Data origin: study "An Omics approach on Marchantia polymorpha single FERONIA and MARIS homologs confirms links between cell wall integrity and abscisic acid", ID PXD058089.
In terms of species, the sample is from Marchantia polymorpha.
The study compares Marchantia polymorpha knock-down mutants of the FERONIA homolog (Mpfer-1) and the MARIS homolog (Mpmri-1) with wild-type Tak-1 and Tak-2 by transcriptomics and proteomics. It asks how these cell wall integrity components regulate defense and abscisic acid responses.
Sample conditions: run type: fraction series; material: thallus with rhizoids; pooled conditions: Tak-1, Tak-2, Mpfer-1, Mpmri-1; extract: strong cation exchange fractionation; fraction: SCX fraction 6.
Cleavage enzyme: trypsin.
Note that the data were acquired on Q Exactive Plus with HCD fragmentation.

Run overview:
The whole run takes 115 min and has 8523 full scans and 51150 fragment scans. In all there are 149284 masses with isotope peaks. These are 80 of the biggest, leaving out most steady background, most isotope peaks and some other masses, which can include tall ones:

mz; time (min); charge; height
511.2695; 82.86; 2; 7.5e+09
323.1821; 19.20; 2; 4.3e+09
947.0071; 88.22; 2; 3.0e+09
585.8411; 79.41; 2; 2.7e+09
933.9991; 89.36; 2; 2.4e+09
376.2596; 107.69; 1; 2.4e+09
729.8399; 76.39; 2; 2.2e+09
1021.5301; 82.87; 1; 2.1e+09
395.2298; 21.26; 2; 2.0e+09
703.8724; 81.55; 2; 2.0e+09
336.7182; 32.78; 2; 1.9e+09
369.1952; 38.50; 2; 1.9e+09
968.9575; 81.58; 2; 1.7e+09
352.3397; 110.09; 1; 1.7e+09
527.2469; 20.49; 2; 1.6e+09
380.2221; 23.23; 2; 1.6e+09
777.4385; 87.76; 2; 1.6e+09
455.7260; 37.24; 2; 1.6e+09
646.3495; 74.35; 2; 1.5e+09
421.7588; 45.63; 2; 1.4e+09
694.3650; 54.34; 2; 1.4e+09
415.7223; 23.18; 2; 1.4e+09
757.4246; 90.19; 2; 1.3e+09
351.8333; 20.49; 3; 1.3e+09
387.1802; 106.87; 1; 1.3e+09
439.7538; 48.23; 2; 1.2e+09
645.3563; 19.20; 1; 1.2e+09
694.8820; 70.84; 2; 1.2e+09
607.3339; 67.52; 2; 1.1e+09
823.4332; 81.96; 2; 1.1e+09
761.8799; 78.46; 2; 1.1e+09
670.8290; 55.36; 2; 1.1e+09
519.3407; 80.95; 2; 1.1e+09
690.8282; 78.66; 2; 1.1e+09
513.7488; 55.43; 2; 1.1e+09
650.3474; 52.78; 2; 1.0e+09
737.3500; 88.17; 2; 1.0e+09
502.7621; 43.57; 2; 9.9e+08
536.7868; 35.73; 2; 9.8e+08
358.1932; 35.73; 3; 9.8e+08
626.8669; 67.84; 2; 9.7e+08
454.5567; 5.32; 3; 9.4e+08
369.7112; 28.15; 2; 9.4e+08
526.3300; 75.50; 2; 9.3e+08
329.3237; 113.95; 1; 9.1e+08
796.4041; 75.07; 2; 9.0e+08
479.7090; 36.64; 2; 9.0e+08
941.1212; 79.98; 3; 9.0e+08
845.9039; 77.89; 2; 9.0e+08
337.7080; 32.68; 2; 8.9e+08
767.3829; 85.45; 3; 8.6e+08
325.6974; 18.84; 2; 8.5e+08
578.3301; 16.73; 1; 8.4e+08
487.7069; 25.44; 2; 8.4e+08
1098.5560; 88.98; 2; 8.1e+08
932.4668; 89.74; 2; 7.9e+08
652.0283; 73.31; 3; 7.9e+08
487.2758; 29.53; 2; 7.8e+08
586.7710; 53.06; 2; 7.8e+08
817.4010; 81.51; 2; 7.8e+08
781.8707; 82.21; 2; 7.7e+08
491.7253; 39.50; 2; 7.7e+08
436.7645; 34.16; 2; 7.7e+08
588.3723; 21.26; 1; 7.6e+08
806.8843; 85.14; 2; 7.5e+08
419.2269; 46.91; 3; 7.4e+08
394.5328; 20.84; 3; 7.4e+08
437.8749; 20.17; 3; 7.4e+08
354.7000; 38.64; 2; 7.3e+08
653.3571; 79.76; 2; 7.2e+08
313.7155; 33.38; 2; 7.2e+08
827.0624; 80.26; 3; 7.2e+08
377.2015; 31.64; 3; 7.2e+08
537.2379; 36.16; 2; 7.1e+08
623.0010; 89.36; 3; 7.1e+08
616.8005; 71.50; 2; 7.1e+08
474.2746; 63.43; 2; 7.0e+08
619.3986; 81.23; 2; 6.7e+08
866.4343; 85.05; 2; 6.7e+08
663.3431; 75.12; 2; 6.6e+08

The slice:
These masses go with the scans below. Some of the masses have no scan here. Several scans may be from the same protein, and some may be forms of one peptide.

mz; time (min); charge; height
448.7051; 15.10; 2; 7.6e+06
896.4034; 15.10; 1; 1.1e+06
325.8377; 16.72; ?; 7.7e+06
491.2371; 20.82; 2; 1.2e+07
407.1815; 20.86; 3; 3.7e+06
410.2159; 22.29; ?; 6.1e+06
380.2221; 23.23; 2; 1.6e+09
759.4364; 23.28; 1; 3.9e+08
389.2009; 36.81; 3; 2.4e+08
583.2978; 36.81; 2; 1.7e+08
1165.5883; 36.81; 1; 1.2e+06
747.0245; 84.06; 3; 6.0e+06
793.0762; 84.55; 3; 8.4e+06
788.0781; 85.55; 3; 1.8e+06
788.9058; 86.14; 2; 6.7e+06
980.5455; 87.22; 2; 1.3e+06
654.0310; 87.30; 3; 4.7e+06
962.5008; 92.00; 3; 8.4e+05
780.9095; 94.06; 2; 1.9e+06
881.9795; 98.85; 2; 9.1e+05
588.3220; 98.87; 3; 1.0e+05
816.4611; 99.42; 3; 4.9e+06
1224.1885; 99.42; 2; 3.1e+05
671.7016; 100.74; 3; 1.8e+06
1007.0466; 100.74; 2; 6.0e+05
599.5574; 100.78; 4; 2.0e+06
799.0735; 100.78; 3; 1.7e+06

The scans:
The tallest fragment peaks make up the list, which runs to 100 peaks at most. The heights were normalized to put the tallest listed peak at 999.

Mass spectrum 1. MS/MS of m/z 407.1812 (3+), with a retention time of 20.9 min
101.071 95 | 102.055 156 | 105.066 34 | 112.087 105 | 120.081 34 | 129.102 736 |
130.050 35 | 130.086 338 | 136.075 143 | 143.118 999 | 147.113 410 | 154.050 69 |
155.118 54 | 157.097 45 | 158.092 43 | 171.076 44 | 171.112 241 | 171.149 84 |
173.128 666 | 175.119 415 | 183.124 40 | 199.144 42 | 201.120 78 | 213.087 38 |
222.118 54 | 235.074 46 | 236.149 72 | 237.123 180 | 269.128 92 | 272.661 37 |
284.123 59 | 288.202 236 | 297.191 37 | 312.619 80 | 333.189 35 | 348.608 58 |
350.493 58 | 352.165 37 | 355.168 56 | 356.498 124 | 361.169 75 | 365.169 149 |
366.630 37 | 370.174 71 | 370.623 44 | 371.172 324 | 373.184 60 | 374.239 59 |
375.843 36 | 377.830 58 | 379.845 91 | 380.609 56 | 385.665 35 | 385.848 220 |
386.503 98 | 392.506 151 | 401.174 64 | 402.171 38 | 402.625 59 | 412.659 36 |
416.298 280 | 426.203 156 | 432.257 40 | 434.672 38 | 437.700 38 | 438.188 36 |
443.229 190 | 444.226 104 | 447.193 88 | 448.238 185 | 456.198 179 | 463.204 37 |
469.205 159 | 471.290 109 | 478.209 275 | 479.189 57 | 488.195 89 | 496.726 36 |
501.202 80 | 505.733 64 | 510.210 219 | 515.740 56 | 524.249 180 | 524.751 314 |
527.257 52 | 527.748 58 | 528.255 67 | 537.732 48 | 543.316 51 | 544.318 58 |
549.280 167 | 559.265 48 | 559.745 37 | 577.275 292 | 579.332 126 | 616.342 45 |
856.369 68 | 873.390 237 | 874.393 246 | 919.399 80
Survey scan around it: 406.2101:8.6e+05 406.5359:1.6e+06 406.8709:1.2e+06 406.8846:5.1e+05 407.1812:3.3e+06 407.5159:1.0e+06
Sequences that fit:
#1 TVTDM(+15.99)SDKLR, carrying a calcium ion in place of two protons (+37.947 Da) at an undetermined site, tentative
Source protein: Uncharacterized protein (MARPO_0112s0050, A0A2R6WC40), if the peptide is right
Interpreted peaks:
112.087	Imm-R-17
158.092	y1-17
173.128	a2
175.119	y1
201.120	b2
288.202	y2
370.174	y6-64(2+)
385.848	parent-64(3+)
401.174	parent-18(3+)
402.171	y6(2+)
416.298	y3
478.209	y8-64(2+)
501.202	y8-18(2+)
510.210	y8(2+)
527.748	y9-64(2+)
559.745	y9(2+)

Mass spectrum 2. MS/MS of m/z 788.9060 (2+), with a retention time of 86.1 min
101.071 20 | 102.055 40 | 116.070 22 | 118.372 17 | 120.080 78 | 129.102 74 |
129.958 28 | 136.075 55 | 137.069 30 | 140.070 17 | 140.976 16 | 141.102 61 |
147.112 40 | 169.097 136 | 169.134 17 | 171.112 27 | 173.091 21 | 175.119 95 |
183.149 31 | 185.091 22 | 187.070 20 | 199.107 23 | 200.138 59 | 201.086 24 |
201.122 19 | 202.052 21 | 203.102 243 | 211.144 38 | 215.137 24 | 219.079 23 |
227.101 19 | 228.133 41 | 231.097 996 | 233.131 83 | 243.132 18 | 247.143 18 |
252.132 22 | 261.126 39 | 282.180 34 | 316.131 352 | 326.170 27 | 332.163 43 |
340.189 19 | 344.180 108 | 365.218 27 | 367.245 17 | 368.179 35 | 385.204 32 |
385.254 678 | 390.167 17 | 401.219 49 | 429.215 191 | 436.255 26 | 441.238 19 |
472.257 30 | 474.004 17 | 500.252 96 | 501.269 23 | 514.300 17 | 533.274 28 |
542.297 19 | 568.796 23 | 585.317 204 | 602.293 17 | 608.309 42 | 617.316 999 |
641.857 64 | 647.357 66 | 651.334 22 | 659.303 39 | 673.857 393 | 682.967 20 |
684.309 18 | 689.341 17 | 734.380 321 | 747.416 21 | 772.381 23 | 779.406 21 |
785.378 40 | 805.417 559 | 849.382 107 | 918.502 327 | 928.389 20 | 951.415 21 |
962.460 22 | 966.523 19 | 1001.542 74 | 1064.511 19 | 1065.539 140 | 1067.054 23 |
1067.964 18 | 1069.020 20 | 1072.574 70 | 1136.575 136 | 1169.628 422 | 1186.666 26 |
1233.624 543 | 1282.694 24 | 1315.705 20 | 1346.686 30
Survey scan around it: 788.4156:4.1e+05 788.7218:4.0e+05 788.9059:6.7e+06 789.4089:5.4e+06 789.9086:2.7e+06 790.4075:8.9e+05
Sequences that fit:
#1 TELPAM(+15.99)IASFDPIR, confident
Source protein: Uncharacterized protein (MARPO_0112s0050, A0A2R6WC40)
Interpreted peaks:
102.055	Imm-E
120.080	Imm-F
141.102	internal-PA-28
169.097	internal-PA
175.119	y1
183.149	internal-LP-28
203.102	a2
211.144	internal-LP
215.137	internal-EL-28
219.079	internal-AM(+15.99)
231.097	b2
233.131	internal-M(+15.99)I-28
243.132	internal-EL
261.126	internal-M(+15.99)I
282.180	internal-LPA
316.131	internal-PAM(+15.99)
326.170	b3-18
332.163	internal-AM(+15.99)I
344.180	b3
367.245	y3-18
385.254	y3
429.215	internal-LPAM(+15.99)
441.238	b4
500.252	internal-PAM(+15.99)IA
501.269	y9-64(2+)
533.274	y9(2+)
568.796	y10(2+)
585.317	y11-64(2+)
608.309	y11-18(2+)
617.316	y11(2+)
641.857	y12-64(2+)
647.357	y5
659.303	b6
673.857	y12(2+)
734.380	y6
772.381	b7
805.417	y7
918.502	y8
1001.542	y9-64
1065.539	y9
1072.574	y10-64
1136.575	y10
1169.628	y11-64
1233.624	y11

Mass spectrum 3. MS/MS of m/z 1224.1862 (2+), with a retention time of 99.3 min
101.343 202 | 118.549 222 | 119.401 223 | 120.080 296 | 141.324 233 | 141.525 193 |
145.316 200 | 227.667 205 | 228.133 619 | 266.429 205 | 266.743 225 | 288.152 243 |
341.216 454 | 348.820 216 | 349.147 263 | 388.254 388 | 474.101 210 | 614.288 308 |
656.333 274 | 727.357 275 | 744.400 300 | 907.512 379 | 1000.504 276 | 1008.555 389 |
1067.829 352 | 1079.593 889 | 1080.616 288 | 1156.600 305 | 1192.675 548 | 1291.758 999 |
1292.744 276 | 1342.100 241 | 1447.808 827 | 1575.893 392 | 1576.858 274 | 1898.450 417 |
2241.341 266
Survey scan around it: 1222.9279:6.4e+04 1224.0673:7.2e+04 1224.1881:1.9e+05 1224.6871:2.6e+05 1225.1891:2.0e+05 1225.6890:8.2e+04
Sequences that fit:
#1 INIFNAAQQGVVIATGFTTIIQK, confident
Source protein: Uncharacterized protein (MARPO_0112s0050, A0A2R6WC40)
Interpreted peaks:
120.080	Imm-F
228.133	b2
341.216	b3
388.254	y3
656.333	b6-17
727.357	b7-17
744.400	b7
907.512	y8
1000.504	b9
1008.555	y9
1079.593	y10
1156.600	b11
1192.675	y11
1291.758	y12
1575.893	y15

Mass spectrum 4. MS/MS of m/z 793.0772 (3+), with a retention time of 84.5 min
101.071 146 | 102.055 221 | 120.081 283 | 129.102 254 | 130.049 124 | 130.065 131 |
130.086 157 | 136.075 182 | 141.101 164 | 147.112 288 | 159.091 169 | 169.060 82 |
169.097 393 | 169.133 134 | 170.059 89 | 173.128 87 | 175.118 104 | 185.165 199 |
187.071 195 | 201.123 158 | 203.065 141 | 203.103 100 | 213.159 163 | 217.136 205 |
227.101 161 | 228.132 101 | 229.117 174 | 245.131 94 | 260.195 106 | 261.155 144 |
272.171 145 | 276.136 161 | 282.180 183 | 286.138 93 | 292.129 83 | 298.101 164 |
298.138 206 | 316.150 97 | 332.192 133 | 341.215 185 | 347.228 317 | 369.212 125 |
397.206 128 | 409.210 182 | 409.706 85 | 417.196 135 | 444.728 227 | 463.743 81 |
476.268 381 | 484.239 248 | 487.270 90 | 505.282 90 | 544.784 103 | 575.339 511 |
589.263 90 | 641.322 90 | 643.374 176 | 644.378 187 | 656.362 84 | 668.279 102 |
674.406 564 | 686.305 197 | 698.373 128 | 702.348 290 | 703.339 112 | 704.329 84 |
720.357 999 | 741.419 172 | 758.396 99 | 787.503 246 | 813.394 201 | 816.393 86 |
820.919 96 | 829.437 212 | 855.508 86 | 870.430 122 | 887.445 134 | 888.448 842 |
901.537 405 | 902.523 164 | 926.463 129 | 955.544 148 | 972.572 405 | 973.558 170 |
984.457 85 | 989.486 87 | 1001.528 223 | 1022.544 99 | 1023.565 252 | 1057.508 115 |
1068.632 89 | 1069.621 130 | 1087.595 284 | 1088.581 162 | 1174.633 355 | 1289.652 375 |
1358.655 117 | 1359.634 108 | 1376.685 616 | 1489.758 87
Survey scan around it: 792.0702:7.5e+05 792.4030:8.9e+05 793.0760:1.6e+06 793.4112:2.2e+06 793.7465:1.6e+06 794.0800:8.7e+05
Sequences that fit:
#1 M(+15.99)KTETLPALSDSDANLVVESLK, confident
Source protein: Uncharacterized protein (MARPO_0112s0050, A0A2R6WC40)
Interpreted peaks:
102.055	Imm-E
129.102	y1-18
130.086	y1-17
141.101	internal-PA-28
147.112	y1
169.097	internal-PA
173.128	internal-LS-28
185.165	internal-LV-28
187.071	internal-DA
201.123	internal-LS
203.065	internal-SD
213.159	internal-LV
228.132	internal-NL
229.117	internal-VE
260.195	y2
276.136	b2
282.180	internal-LPA
298.138	internal-LSD-18
316.150	internal-LSD
347.228	y3
369.212	internal-PALS
409.210	b7(2+)
444.728	b8(2+)
476.268	y4
484.239	internal-PALSD
544.784	b10(2+)
575.339	y5
589.263	b5-18
656.362	b6-64
674.406	y6
702.348	b6-18
703.339	b13(2+)
720.357	b6
787.503	y7
820.919	y16-17(2+)
829.437	y16(2+)
870.430	b8-18
888.448	b8
901.537	y8
955.544	y9-17
972.572	y9
1001.528	b9
1087.595	y10
1174.633	y11
1289.652	y12
1358.655	y13-18
1376.685	y13
1489.758	y14

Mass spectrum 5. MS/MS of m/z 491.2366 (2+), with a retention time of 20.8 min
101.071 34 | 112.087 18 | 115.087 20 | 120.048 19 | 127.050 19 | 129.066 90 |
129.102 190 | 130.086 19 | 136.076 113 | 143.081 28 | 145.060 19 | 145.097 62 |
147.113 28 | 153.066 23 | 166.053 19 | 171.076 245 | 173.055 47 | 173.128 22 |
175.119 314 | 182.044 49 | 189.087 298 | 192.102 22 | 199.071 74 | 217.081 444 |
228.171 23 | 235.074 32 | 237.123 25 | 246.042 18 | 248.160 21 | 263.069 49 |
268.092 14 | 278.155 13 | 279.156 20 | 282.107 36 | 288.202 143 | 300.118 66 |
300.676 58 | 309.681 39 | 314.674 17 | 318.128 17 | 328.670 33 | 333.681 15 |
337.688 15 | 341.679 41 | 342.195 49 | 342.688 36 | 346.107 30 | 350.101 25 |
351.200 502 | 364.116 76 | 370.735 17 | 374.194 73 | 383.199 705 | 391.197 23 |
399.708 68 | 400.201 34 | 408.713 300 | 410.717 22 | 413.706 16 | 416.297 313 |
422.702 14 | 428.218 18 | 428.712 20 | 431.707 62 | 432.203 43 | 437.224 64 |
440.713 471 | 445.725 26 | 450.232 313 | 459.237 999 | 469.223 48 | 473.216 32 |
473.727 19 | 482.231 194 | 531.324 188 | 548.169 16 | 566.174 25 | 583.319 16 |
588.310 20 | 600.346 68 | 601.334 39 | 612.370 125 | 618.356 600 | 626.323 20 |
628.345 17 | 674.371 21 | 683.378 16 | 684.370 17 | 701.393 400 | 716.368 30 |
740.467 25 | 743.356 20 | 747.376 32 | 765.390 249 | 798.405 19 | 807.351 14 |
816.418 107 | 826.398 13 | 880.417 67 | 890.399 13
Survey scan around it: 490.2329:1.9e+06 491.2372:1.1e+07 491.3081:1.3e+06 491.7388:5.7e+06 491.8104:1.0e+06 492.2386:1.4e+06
Sequences that fit:
#1 TDM(+15.99)SDKLR, confident
Source protein: Uncharacterized protein (MARPO_0112s0050, A0A2R6WC40)
Interpreted peaks:
112.087	Imm-R-17
175.119	y1
189.087	a2
199.071	b2-18
217.081	b2
235.074	internal-M(+15.99)S
263.069	internal-DM(+15.99)
288.202	y2
300.118	b3-64
300.676	y5-18(2+)
309.681	y5(2+)
346.107	b3-18
350.101	internal-DM(+15.99)S
351.200	y6-64(2+)
364.116	b3
374.194	y6-18(2+)
383.199	y6(2+)
408.713	y7-64(2+)
416.297	y3
431.707	y7-18(2+)
432.203	y7-17(2+)
440.713	y7(2+)
459.237	parent-64(2+)
482.231	parent-18(2+)
531.324	y4
548.169	b5-18
566.174	b5
600.346	y5-18
601.334	y5-17
618.356	y5
701.393	y6-64
743.356	b7-64
747.376	y6-18
765.390	y6
807.351	b7
816.418	y7-64
880.417	y7

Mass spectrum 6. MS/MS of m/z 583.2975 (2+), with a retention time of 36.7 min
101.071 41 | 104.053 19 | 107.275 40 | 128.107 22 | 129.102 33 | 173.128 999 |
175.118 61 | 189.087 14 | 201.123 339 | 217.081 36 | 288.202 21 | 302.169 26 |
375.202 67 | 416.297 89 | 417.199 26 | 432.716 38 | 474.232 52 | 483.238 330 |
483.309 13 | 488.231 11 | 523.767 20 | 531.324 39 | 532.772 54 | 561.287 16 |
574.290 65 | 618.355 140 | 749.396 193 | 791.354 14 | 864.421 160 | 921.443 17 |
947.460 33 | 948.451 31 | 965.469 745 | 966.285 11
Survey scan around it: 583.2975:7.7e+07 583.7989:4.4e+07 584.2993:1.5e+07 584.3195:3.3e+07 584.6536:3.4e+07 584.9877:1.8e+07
Compared with scan 5, this peptide measures about 184.12 Da heavier. Shared peaks include scan 5's y1, y2, y3, y4 and y5. Shifted by that mass, divided by the ion's charge: scan 5's y7(2+) to 532.772 (y9(2+) here).
Sequences that fit:
#1 TVTDMSDKLR, confident
Source protein: Uncharacterized protein (MARPO_0112s0050, A0A2R6WC40)
Interpreted peaks:
104.053	Imm-M
173.128	a2
175.118	y1
189.087	internal-TD-28
201.123	b2
217.081	internal-TD
288.202	y2
302.169	b3
375.202	y6(2+)
416.297	y3
417.199	b4
432.716	y7(2+)
474.232	y8-18(2+)
483.238	y8(2+)
523.767	y9-18(2+)
531.324	y4
532.772	y9(2+)
574.290	parent-18(2+)
618.355	y5
749.396	y6
864.421	y7
947.460	y8-18
948.451	y8-17
965.469	y8

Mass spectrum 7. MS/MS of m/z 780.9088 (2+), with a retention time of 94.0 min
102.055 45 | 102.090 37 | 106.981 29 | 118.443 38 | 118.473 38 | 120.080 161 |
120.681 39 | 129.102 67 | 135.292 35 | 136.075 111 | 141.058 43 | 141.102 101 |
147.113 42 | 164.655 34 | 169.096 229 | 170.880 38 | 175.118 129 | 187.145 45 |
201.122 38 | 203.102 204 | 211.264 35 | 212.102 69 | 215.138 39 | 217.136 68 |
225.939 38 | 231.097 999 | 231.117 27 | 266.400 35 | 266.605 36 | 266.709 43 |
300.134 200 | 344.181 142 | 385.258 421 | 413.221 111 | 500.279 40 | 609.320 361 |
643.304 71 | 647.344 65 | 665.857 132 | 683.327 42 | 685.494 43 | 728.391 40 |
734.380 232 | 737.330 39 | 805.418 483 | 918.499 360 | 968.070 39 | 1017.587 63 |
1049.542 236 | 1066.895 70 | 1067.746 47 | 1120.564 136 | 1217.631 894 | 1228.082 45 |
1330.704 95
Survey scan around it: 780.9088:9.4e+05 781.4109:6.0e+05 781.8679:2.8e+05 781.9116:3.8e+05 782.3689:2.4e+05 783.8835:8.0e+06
Compared with scan 2, the neutral mass is about 15.99 Da lighter. Shared peaks include scan 2's b2, b3, y1, y3, y5, y6, y7 and y8. Moved by the same mass, divided by the ion's charge: that scan's b6 to 643.304, y9 to 1049.542, y10 to 1120.564, y11 to 1217.631, y11(2+) to 609.320.
Sequences that fit:
#1 TELPAMIASFDPIR, confident
Source protein: Uncharacterized protein (MARPO_0112s0050, A0A2R6WC40)
Interpreted peaks:
102.055	Imm-E
120.080	Imm-F
141.102	internal-PA-28
169.096	internal-PA
175.118	y1
203.102	a2
231.097	b2
300.134	internal-PAM
344.181	b3
385.258	y3
413.221	internal-LPAM
500.279	y4
609.320	y11(2+)
643.304	b6
647.344	y5
665.857	y12(2+)
734.380	y6
805.418	y7
918.499	y8
1049.542	y9
1120.564	y10
1217.631	y11
1330.704	y12

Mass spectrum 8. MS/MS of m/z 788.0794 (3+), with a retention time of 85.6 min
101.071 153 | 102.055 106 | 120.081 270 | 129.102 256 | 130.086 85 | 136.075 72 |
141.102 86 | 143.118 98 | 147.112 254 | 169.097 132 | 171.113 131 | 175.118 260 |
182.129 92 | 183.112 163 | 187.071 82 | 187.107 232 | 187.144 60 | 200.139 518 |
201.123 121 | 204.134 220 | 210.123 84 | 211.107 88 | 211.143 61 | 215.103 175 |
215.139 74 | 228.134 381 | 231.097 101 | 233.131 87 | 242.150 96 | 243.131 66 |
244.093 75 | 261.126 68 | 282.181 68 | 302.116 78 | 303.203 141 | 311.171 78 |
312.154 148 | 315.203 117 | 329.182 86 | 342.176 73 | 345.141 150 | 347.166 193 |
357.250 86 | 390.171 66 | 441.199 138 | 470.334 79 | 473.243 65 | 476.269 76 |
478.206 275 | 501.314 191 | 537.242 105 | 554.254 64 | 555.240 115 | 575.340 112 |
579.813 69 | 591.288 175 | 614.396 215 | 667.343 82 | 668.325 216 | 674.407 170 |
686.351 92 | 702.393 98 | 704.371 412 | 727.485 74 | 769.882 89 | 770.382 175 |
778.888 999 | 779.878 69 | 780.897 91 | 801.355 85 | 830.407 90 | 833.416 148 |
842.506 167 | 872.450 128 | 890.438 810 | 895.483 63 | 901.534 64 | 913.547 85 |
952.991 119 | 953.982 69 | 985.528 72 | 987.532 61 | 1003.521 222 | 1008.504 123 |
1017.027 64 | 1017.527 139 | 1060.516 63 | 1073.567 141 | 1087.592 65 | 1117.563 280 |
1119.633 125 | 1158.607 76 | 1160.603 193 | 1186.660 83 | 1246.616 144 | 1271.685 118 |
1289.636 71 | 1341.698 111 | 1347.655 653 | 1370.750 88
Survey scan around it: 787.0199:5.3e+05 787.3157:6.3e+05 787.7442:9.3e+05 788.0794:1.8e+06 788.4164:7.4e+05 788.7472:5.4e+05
Sequences that fit:
#1 MKTETLPALSDSDANLVVESLK as its M+1 isotope, fairly confident
Source protein: Uncharacterized protein (MARPO_0112s0050, A0A2R6WC40)
Interpreted peaks:
102.055	Imm-E
129.102	y1-18
130.086	y1-17
147.112	y1
476.269	y4
575.340	y5
591.288	b5
674.407	y6
686.351	b6-18
704.371	b6
780.897	y15(2+)
872.450	b8
901.534	y8
985.528	b9
1087.592	y10
1289.636	y12

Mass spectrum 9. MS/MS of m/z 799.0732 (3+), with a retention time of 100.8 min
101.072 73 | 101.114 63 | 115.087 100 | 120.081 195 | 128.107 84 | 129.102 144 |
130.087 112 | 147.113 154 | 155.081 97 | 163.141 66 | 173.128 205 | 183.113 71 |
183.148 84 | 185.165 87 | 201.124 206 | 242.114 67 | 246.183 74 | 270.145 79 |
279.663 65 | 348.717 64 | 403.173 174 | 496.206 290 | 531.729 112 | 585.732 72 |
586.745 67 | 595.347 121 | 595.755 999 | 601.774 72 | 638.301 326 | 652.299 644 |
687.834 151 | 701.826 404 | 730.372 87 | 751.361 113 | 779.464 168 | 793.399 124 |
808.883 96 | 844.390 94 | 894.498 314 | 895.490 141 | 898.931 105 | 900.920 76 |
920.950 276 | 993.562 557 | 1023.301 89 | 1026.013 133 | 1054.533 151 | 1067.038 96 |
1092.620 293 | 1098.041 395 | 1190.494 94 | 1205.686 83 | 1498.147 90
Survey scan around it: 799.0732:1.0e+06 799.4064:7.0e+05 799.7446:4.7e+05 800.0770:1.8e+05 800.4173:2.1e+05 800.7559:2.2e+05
Sequences that fit:
#1 VTSGPLPDADAQLVVDALTTFVK plus a calcium ion in place of two protons (+37.947 Da), site not determined, fairly confident
Source protein: Uncharacterized protein (MARPO_0112s0050, A0A2R6WC40)
Interpreted peaks:
101.072	Imm-Q
120.081	Imm-F
129.102	y1-18
130.087	y1-17
147.113	y1
155.081	internal-GP
173.128	a2
183.113	b2-18
201.124	b2
242.114	internal-SGP
246.183	y2
270.145	b3-18
595.347	y5
779.464	y7
793.399	parent-17(3+)
894.498	y8
920.950	y17(2+)
993.562	y9
1026.013	y19(2+)
1054.533	y20(2+)
1092.620	y10
1098.041	y21(2+)
1190.494	b12

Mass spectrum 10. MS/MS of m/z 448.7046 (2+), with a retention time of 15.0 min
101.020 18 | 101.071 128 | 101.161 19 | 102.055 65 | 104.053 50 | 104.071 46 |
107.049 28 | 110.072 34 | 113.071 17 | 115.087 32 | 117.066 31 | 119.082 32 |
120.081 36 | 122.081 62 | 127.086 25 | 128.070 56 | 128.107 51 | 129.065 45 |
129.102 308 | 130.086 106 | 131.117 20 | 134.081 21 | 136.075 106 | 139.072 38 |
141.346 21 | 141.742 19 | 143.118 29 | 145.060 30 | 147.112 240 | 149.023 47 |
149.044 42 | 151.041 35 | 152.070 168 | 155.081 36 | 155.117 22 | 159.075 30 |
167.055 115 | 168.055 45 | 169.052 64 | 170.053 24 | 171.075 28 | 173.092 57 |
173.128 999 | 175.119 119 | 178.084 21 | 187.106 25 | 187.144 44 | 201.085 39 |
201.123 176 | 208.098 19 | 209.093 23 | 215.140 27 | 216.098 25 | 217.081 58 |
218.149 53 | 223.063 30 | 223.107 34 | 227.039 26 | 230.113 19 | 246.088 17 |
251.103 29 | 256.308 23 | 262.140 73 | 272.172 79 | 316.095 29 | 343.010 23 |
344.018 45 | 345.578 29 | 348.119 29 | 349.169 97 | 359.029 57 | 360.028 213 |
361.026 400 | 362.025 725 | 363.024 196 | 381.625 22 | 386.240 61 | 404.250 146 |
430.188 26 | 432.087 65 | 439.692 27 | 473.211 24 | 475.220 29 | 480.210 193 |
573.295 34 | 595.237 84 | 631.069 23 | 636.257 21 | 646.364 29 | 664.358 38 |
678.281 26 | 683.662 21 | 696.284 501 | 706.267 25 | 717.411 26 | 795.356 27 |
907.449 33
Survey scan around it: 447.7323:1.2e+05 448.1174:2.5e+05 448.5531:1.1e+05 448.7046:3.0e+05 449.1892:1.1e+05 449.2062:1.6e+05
Compared with scan 6, the neutral mass is about 269.19 Da lighter. Shared peaks include scan 6's b2. Moved by the same mass: scan 6's y3 to 147.112 (y1 here), y4 to 262.140 (y2 here), y5 to 349.169 (y3 here), y6 to 480.210 (y4 here), y7 to 595.237 (y5 here).
Sequences that fit:
#1 TVTDMSDK, confident
Source protein: Uncharacterized protein (MARPO_0112s0050, A0A2R6WC40)
Interpreted peaks:
104.053	Imm-M
129.102	y1-18
130.086	y1-17
147.112	y1
173.128	a2
201.123	b2
262.140	y2
348.119	internal-TDM
349.169	y3
480.210	y4
595.237	y5
696.284	y6
795.356	y7

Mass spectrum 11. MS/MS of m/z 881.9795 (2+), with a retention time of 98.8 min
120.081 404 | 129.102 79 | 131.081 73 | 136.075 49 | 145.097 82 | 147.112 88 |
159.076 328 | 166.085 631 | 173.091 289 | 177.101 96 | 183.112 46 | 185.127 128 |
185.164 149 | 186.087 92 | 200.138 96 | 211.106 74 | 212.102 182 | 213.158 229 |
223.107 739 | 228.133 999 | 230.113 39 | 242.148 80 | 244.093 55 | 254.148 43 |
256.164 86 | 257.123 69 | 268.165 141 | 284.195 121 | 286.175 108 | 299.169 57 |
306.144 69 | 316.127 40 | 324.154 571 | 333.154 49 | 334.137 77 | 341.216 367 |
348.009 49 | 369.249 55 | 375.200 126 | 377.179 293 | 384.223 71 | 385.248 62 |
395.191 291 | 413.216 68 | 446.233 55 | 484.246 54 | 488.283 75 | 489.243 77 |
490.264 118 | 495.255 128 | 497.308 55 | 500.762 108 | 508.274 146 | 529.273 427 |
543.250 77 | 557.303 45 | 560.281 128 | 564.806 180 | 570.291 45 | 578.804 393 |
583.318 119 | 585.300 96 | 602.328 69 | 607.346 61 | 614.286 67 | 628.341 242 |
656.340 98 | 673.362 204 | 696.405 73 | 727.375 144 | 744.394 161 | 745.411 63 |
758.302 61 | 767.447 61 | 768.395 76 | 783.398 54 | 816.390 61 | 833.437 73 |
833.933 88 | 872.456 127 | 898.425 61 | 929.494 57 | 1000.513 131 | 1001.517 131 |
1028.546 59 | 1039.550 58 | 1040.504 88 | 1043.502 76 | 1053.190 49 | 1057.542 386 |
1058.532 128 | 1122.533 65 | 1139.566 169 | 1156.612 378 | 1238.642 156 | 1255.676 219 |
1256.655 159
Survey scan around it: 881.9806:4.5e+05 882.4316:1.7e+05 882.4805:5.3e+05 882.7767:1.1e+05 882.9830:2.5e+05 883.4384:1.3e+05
Against scan 3, the neutral mass is about 684.41 Da lighter. Shared peaks include scan 3's b2, b3, b7, b9 and b11. Moved by the same mass: that scan's y11 to 508.274 (y5 here), y12 to 607.346 (y6 here).
Sequences that fit:
#1 INIFNAAQQGVVIATGF, confident
Source protein: Uncharacterized protein (MARPO_0112s0050, A0A2R6WC40)
Interpreted peaks:
120.081	Imm-F
131.081	internal-TG-28
145.097	internal-AT-28
159.076	internal-TG
166.085	y1
173.091	internal-AT
185.127	internal-IA
185.164	internal-VI-28
186.087	internal-NA
200.138	a2
211.106	b2-17
212.102	internal-ATG-18
213.158	internal-VI
223.107	y2
228.133	b2
230.113	internal-ATG
256.164	internal-GVV
257.123	internal-QQ
268.165	internal-IAT-18
284.195	internal-VIA
286.175	internal-IAT
306.144	y3-18
324.154	y3
333.154	internal-FNA
341.216	b3
369.249	internal-GVVI
375.200	internal-NIF
377.179	y4-18
384.223	internal-QGVV
395.191	y4
413.216	internal-QQGV
488.283	b4
489.243	internal-NIFN
490.264	y5-18
508.274	y5
585.300	b5-17
602.328	b5
607.346	y6
656.340	b6-17
673.362	b6
727.375	b7-17
744.394	b7
745.411	y8-18
872.456	b8
1000.513	b9
1001.517	b9 isotope
1040.504	b10-17
1057.542	b10
1139.566	b11-17
1156.612	b11
1238.642	b12-17
1255.676	b12

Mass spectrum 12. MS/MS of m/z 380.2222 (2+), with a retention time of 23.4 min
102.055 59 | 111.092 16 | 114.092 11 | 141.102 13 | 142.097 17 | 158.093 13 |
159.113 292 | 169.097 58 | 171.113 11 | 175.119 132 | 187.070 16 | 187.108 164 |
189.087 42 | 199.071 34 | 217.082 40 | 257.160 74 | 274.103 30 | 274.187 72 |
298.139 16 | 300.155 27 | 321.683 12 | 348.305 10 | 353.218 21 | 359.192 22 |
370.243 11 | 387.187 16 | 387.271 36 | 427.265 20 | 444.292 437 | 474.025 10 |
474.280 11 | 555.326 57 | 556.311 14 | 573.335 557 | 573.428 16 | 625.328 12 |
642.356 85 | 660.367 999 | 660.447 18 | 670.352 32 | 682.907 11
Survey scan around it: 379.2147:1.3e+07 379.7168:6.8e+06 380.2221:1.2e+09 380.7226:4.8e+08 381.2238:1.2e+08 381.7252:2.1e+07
Sequences that fit:
#1 VSEGIVR, confident
Source protein: Uncharacterized protein (MARPO_0112s0050, A0A2R6WC40)
Interpreted peaks:
102.055	Imm-E
158.093	y1-17
159.113	a2
169.097	b2-18
171.113	internal-GI
175.119	y1
187.070	internal-EG
187.108	b2
189.087	internal-SE-28
199.071	internal-SE-18
217.082	internal-SE
257.160	y2-17
274.103	internal-SEG
274.187	y2
298.139	b3-18
300.155	internal-EGI
321.683	y6-18(2+)
370.243	y3-17
387.187	internal-SEGI
387.271	y3
427.265	y4-17
444.292	y4
555.326	y5-18
556.311	y5-17
573.335	y5
642.356	y6-18
660.367	y6

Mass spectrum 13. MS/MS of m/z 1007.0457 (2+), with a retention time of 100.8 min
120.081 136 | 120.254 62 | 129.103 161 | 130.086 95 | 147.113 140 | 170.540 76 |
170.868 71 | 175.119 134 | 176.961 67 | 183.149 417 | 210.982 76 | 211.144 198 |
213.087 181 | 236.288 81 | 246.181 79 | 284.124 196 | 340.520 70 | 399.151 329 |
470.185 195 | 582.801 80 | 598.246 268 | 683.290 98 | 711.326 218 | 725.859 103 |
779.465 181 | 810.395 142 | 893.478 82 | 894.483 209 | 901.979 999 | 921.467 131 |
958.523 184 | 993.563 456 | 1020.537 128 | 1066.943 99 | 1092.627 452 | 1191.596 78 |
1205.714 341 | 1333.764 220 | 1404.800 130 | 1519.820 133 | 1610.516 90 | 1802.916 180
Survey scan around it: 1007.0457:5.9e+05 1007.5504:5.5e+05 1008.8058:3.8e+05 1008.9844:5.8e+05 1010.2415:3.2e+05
Relative to scan 9, the neutral mass is about 382.12 Da lighter. Recurring here: scan 9's y1, y2, y7, y9 and y10.
Sequences that fit:
#1 PLPDADAQLVVDALTTFVK, confident
Source protein: Uncharacterized protein (MARPO_0112s0050, A0A2R6WC40)
Interpreted peaks:
120.081	Imm-F
129.103	y1-18
130.086	y1-17
147.113	y1
183.149	a2
211.144	b2
213.087	internal-PD
246.181	y2
284.124	internal-PDA
399.151	internal-PDAD
470.185	internal-PDADA
598.246	internal-PDADAQ
779.465	y7
893.478	a9
901.979	y17(2+)
921.467	b9
958.523	y18(2+)
993.563	y9
1020.537	b10
1092.627	y10
1205.714	y11
1333.764	y12
1404.800	y13

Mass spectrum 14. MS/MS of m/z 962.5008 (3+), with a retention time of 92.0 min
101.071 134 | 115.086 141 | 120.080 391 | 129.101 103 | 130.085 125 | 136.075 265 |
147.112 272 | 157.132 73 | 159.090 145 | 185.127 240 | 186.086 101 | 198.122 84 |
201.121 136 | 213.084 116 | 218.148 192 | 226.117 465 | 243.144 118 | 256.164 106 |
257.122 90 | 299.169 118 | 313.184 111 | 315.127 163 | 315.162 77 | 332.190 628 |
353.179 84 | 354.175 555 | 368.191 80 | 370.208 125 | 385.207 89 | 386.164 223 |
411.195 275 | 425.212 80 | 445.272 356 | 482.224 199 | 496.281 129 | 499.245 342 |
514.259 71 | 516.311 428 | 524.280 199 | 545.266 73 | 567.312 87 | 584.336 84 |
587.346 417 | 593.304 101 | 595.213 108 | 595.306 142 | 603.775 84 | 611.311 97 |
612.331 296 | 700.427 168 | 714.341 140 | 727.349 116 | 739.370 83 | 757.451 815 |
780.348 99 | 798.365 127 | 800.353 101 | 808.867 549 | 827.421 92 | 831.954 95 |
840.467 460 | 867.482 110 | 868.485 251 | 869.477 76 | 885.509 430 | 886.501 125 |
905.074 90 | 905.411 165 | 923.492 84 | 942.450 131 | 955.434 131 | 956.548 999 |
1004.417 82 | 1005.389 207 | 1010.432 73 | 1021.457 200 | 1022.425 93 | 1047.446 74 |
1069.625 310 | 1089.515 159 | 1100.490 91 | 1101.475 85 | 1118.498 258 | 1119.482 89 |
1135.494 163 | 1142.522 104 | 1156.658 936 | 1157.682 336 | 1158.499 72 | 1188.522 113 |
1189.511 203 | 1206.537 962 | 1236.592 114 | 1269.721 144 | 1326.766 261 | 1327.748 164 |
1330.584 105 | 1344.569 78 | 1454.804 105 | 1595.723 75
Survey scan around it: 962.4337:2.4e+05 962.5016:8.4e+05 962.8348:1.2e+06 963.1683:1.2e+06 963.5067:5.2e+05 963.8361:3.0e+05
Sequences that fit:
#1 IAAENIDM(+15.99)FNAPQQGISIAQGLAAINAK, confident
Source protein: Uncharacterized protein (MARPO_0112s0050, A0A2R6WC40)
Interpreted peaks:
101.071	Imm-Q
120.080	Imm-F
129.101	y1-18
130.085	y1-17
147.112	y1
157.132	a2
185.127	b2
186.086	internal-NA
198.122	internal-PQ-28
201.121	y2-17
218.148	y2
226.117	internal-PQ
256.164	b3
257.122	internal-QQ
299.169	internal-QGI
313.184	internal-IAQ
315.127	internal-AEN
315.162	y3-17
332.190	y3
354.175	internal-PQQ
370.208	internal-IAQG
385.207	b4
386.164	internal-AAEN
411.195	internal-NAPQ
425.212	internal-APQQ
445.272	y4
482.224	b5-17
499.245	b5
516.311	y5
524.280	internal-PQQGI
584.336	a6
587.346	y6
595.306	b6-17
611.311	internal-PQQGIS
612.331	b6
700.427	y7
727.349	b7
757.451	y8
831.954	y17-17(2+)
840.467	y17(2+)
867.482	y18-17(2+)
868.485	y9-17
885.509	y9
956.548	y10
1021.457	b9
1069.625	y11
1135.494	b10
1156.658	y12
1188.522	b11-18
1189.511	b11-17
1206.537	b11
1326.766	y14
1454.804	y15

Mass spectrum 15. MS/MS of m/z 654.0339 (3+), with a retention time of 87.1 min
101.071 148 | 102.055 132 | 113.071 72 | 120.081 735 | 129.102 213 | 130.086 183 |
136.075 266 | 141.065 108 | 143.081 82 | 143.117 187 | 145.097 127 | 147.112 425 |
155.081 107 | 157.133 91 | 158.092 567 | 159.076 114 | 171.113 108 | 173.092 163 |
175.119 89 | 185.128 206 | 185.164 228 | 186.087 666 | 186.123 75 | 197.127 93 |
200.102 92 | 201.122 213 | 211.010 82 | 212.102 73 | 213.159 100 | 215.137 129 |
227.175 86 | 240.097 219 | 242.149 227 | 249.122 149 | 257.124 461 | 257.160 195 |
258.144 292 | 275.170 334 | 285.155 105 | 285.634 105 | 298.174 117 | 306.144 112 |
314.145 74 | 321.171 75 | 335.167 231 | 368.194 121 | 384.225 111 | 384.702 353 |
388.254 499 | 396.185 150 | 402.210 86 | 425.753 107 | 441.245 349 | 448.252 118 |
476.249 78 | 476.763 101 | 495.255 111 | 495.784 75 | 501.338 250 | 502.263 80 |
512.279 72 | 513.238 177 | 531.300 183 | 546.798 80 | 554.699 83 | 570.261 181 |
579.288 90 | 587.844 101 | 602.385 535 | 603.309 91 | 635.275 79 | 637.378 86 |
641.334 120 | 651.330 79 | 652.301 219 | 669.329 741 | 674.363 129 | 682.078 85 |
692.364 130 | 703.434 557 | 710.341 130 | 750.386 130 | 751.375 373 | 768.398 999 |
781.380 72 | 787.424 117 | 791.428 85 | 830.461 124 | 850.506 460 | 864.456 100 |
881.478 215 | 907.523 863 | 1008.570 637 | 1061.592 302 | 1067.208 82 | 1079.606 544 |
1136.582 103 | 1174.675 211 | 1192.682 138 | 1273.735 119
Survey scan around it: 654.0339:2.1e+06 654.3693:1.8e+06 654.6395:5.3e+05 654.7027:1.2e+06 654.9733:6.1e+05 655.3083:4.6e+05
Compared with scan 3, the neutral mass is about 487.28 Da lighter. Recurring here: scan 3's y3, y8, y9, y10 and y11. Moved by the same mass: that scan's b7 to 257.124 (b3 here), b9 to 513.238 (b5 here), b11 to 669.329 (b7 here).
Sequences that fit:
#1 NAAQQGVVIATGFTTIIQK, confident
Source protein: Uncharacterized protein (MARPO_0112s0050, A0A2R6WC40)
Interpreted peaks:
101.071	Imm-Q
120.081	Imm-F
129.102	y1-18
130.086	y1-17
141.065	internal-TG-18
143.081	internal-AA
145.097	internal-AT-28
147.112	y1
155.081	internal-AT-18
157.133	internal-IA-28
158.092	a2
159.076	internal-TG
173.092	internal-AT
185.128	internal-IA
185.164	internal-VI-28
186.087	b2
197.127	internal-TI-18
200.102	internal-AQ
213.159	internal-VI
215.137	internal-TI
227.175	internal-II
240.097	b3-17
242.149	internal-IQ
249.122	internal-FT
257.124	b3
257.160	y2-18
258.144	y2-17
275.170	y2
285.155	internal-QGV
306.144	internal-TGF
314.145	internal-QQG
384.225	internal-QGVV
388.254	y3
425.753	y7(2+)
495.784	y9-18(2+)
501.338	y4
513.238	b5
531.300	y10-18(2+)
570.261	b6
587.844	y11-18(2+)
602.385	y5
637.378	y12-18(2+)
641.334	a7
652.301	b7-17
669.329	b7
703.434	y6
750.386	b8-18
751.375	b8-17
768.398	b8
850.506	y7
864.456	b9-17
881.478	b9
907.523	y8
1008.570	y9
1061.592	y10-18
1079.606	y10
1174.675	y11-18
1192.682	y11
1273.735	y12-18

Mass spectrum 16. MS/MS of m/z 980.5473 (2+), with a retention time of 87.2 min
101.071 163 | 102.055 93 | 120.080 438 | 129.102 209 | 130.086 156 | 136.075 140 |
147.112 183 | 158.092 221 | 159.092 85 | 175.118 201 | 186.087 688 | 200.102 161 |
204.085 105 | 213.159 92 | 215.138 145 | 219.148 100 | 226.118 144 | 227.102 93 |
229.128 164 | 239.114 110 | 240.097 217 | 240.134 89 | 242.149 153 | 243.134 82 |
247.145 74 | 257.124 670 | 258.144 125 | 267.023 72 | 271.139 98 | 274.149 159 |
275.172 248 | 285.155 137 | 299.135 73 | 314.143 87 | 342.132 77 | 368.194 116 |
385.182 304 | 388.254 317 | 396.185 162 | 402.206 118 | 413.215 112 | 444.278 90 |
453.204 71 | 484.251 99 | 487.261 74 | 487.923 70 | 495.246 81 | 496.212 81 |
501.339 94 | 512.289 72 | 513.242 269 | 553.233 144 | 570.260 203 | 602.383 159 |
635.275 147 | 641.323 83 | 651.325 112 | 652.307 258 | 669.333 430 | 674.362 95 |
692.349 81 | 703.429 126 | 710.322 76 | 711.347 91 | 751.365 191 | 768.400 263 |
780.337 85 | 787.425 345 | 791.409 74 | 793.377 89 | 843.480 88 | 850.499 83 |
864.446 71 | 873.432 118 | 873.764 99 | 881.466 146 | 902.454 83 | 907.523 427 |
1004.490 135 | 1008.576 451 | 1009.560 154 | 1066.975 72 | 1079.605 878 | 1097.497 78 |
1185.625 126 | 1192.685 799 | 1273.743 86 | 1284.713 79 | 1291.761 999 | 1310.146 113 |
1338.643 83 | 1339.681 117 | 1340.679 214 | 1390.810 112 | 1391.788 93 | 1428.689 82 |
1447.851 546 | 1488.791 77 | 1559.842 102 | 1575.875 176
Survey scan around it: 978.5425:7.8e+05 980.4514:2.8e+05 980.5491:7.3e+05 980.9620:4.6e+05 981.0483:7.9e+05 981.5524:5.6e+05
Same neutral mass as scan 15, at another charge and at about the same time. Shared peaks include that scan's y4, y5, y6, y7, y8, y9, y10 and y11.
Sequences that fit:
#1 NAAQQGVVIATGFTTIIQK, confident
Source protein: Uncharacterized protein (MARPO_0112s0050, A0A2R6WC40)
Interpreted peaks:
101.071	Imm-Q
120.080	Imm-F
129.102	y1-18
130.086	y1-17
147.112	y1
158.092	a2
186.087	b2
200.102	internal-AQ
213.159	internal-VI
215.138	internal-TI
229.128	a3
239.114	b3-18
240.097	b3-17
242.149	internal-IQ
257.124	b3
258.144	y2-17
271.139	internal-AAQ
275.172	y2
285.155	internal-QGV
314.143	internal-QQG
385.182	b4
388.254	y3
413.215	internal-QQGV
496.212	b5-17
501.339	y4
513.242	b5
553.233	b6-17
570.260	b6
602.383	y5
651.325	b7-18
652.307	b7-17
669.333	b7
703.429	y6
751.365	b8-17
768.400	b8
843.480	y16-18(2+)
850.499	y7
864.446	b9-17
907.523	y8
1008.576	y9
1079.605	y10
1192.685	y11
1273.743	y12-18
1291.761	y12
1340.679	b14-18
1390.810	y13
1447.851	y14

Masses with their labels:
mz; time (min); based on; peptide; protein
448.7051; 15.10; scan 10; TVTDMSDK; Uncharacterized protein (A0A2R6WC40)
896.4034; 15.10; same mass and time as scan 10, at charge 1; TVTDMSDK; Uncharacterized protein (A0A2R6WC40)
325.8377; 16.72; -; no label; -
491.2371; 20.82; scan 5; TDM(+15.99)SDKLR; Uncharacterized protein (A0A2R6WC40)
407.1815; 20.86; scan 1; TVTDM(+15.99)SDKLR plus a calcium ion in place of two protons (+37.947 Da), site not determined (uncertain); Uncharacterized protein (A0A2R6WC40), if the peptide is right
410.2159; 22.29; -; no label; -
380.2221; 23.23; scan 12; VSEGIVR; Uncharacterized protein (A0A2R6WC40)
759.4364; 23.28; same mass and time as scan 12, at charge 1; VSEGIVR; Uncharacterized protein (A0A2R6WC40)
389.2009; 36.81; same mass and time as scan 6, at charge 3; TVTDMSDKLR; Uncharacterized protein (A0A2R6WC40)
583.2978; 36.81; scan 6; TVTDMSDKLR; Uncharacterized protein (A0A2R6WC40)
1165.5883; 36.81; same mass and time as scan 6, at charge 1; TVTDMSDKLR; Uncharacterized protein (A0A2R6WC40)
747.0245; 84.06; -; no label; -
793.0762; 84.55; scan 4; M(+15.99)KTETLPALSDSDANLVVESLK; Uncharacterized protein (A0A2R6WC40)
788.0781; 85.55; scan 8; MKTETLPALSDSDANLVVESLK as its M+1 isotope; Uncharacterized protein (A0A2R6WC40)
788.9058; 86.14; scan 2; TELPAM(+15.99)IASFDPIR; Uncharacterized protein (A0A2R6WC40)
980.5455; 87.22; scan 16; NAAQQGVVIATGFTTIIQK; Uncharacterized protein (A0A2R6WC40)
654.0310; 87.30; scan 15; NAAQQGVVIATGFTTIIQK; Uncharacterized protein (A0A2R6WC40)
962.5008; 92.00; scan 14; IAAENIDM(+15.99)FNAPQQGISIAQGLAAINAK; Uncharacterized protein (A0A2R6WC40)
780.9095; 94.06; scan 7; TELPAMIASFDPIR; Uncharacterized protein (A0A2R6WC40)
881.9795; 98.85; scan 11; INIFNAAQQGVVIATGF; Uncharacterized protein (A0A2R6WC40)
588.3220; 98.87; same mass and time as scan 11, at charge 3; INIFNAAQQGVVIATGF; Uncharacterized protein (A0A2R6WC40)
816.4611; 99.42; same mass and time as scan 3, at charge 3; INIFNAAQQGVVIATGFTTIIQK; Uncharacterized protein (A0A2R6WC40)
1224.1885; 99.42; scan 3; INIFNAAQQGVVIATGFTTIIQK; Uncharacterized protein (A0A2R6WC40)
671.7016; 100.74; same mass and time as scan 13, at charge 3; PLPDADAQLVVDALTTFVK; Uncharacterized protein (A0A2R6WC40)
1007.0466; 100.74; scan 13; PLPDADAQLVVDALTTFVK; Uncharacterized protein (A0A2R6WC40)
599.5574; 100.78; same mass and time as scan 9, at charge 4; VTSGPLPDADAQLVVDALTTFVK and a calcium ion in place of two protons (+37.947 Da), position not fixed by the fragments; Uncharacterized protein (A0A2R6WC40)
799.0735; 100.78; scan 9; VTSGPLPDADAQLVVDALTTFVK plus a calcium ion in place of two protons (+37.947 Da), site not determined; Uncharacterized protein (A0A2R6WC40)

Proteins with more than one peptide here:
- Scans 2, 3, 4, 5, 6, 7, 8, 9, 10, 11, 12, 13, 14, 15 and 16: 12 peptides of Uncharacterized protein (MARPO_0112s0050, A0A2R6WC40). These scans cover residues 62-89, 97-118, 135-148, 220-229, 235-264 and 268-290 of its 1076 residues. Scan 1 may belong here too.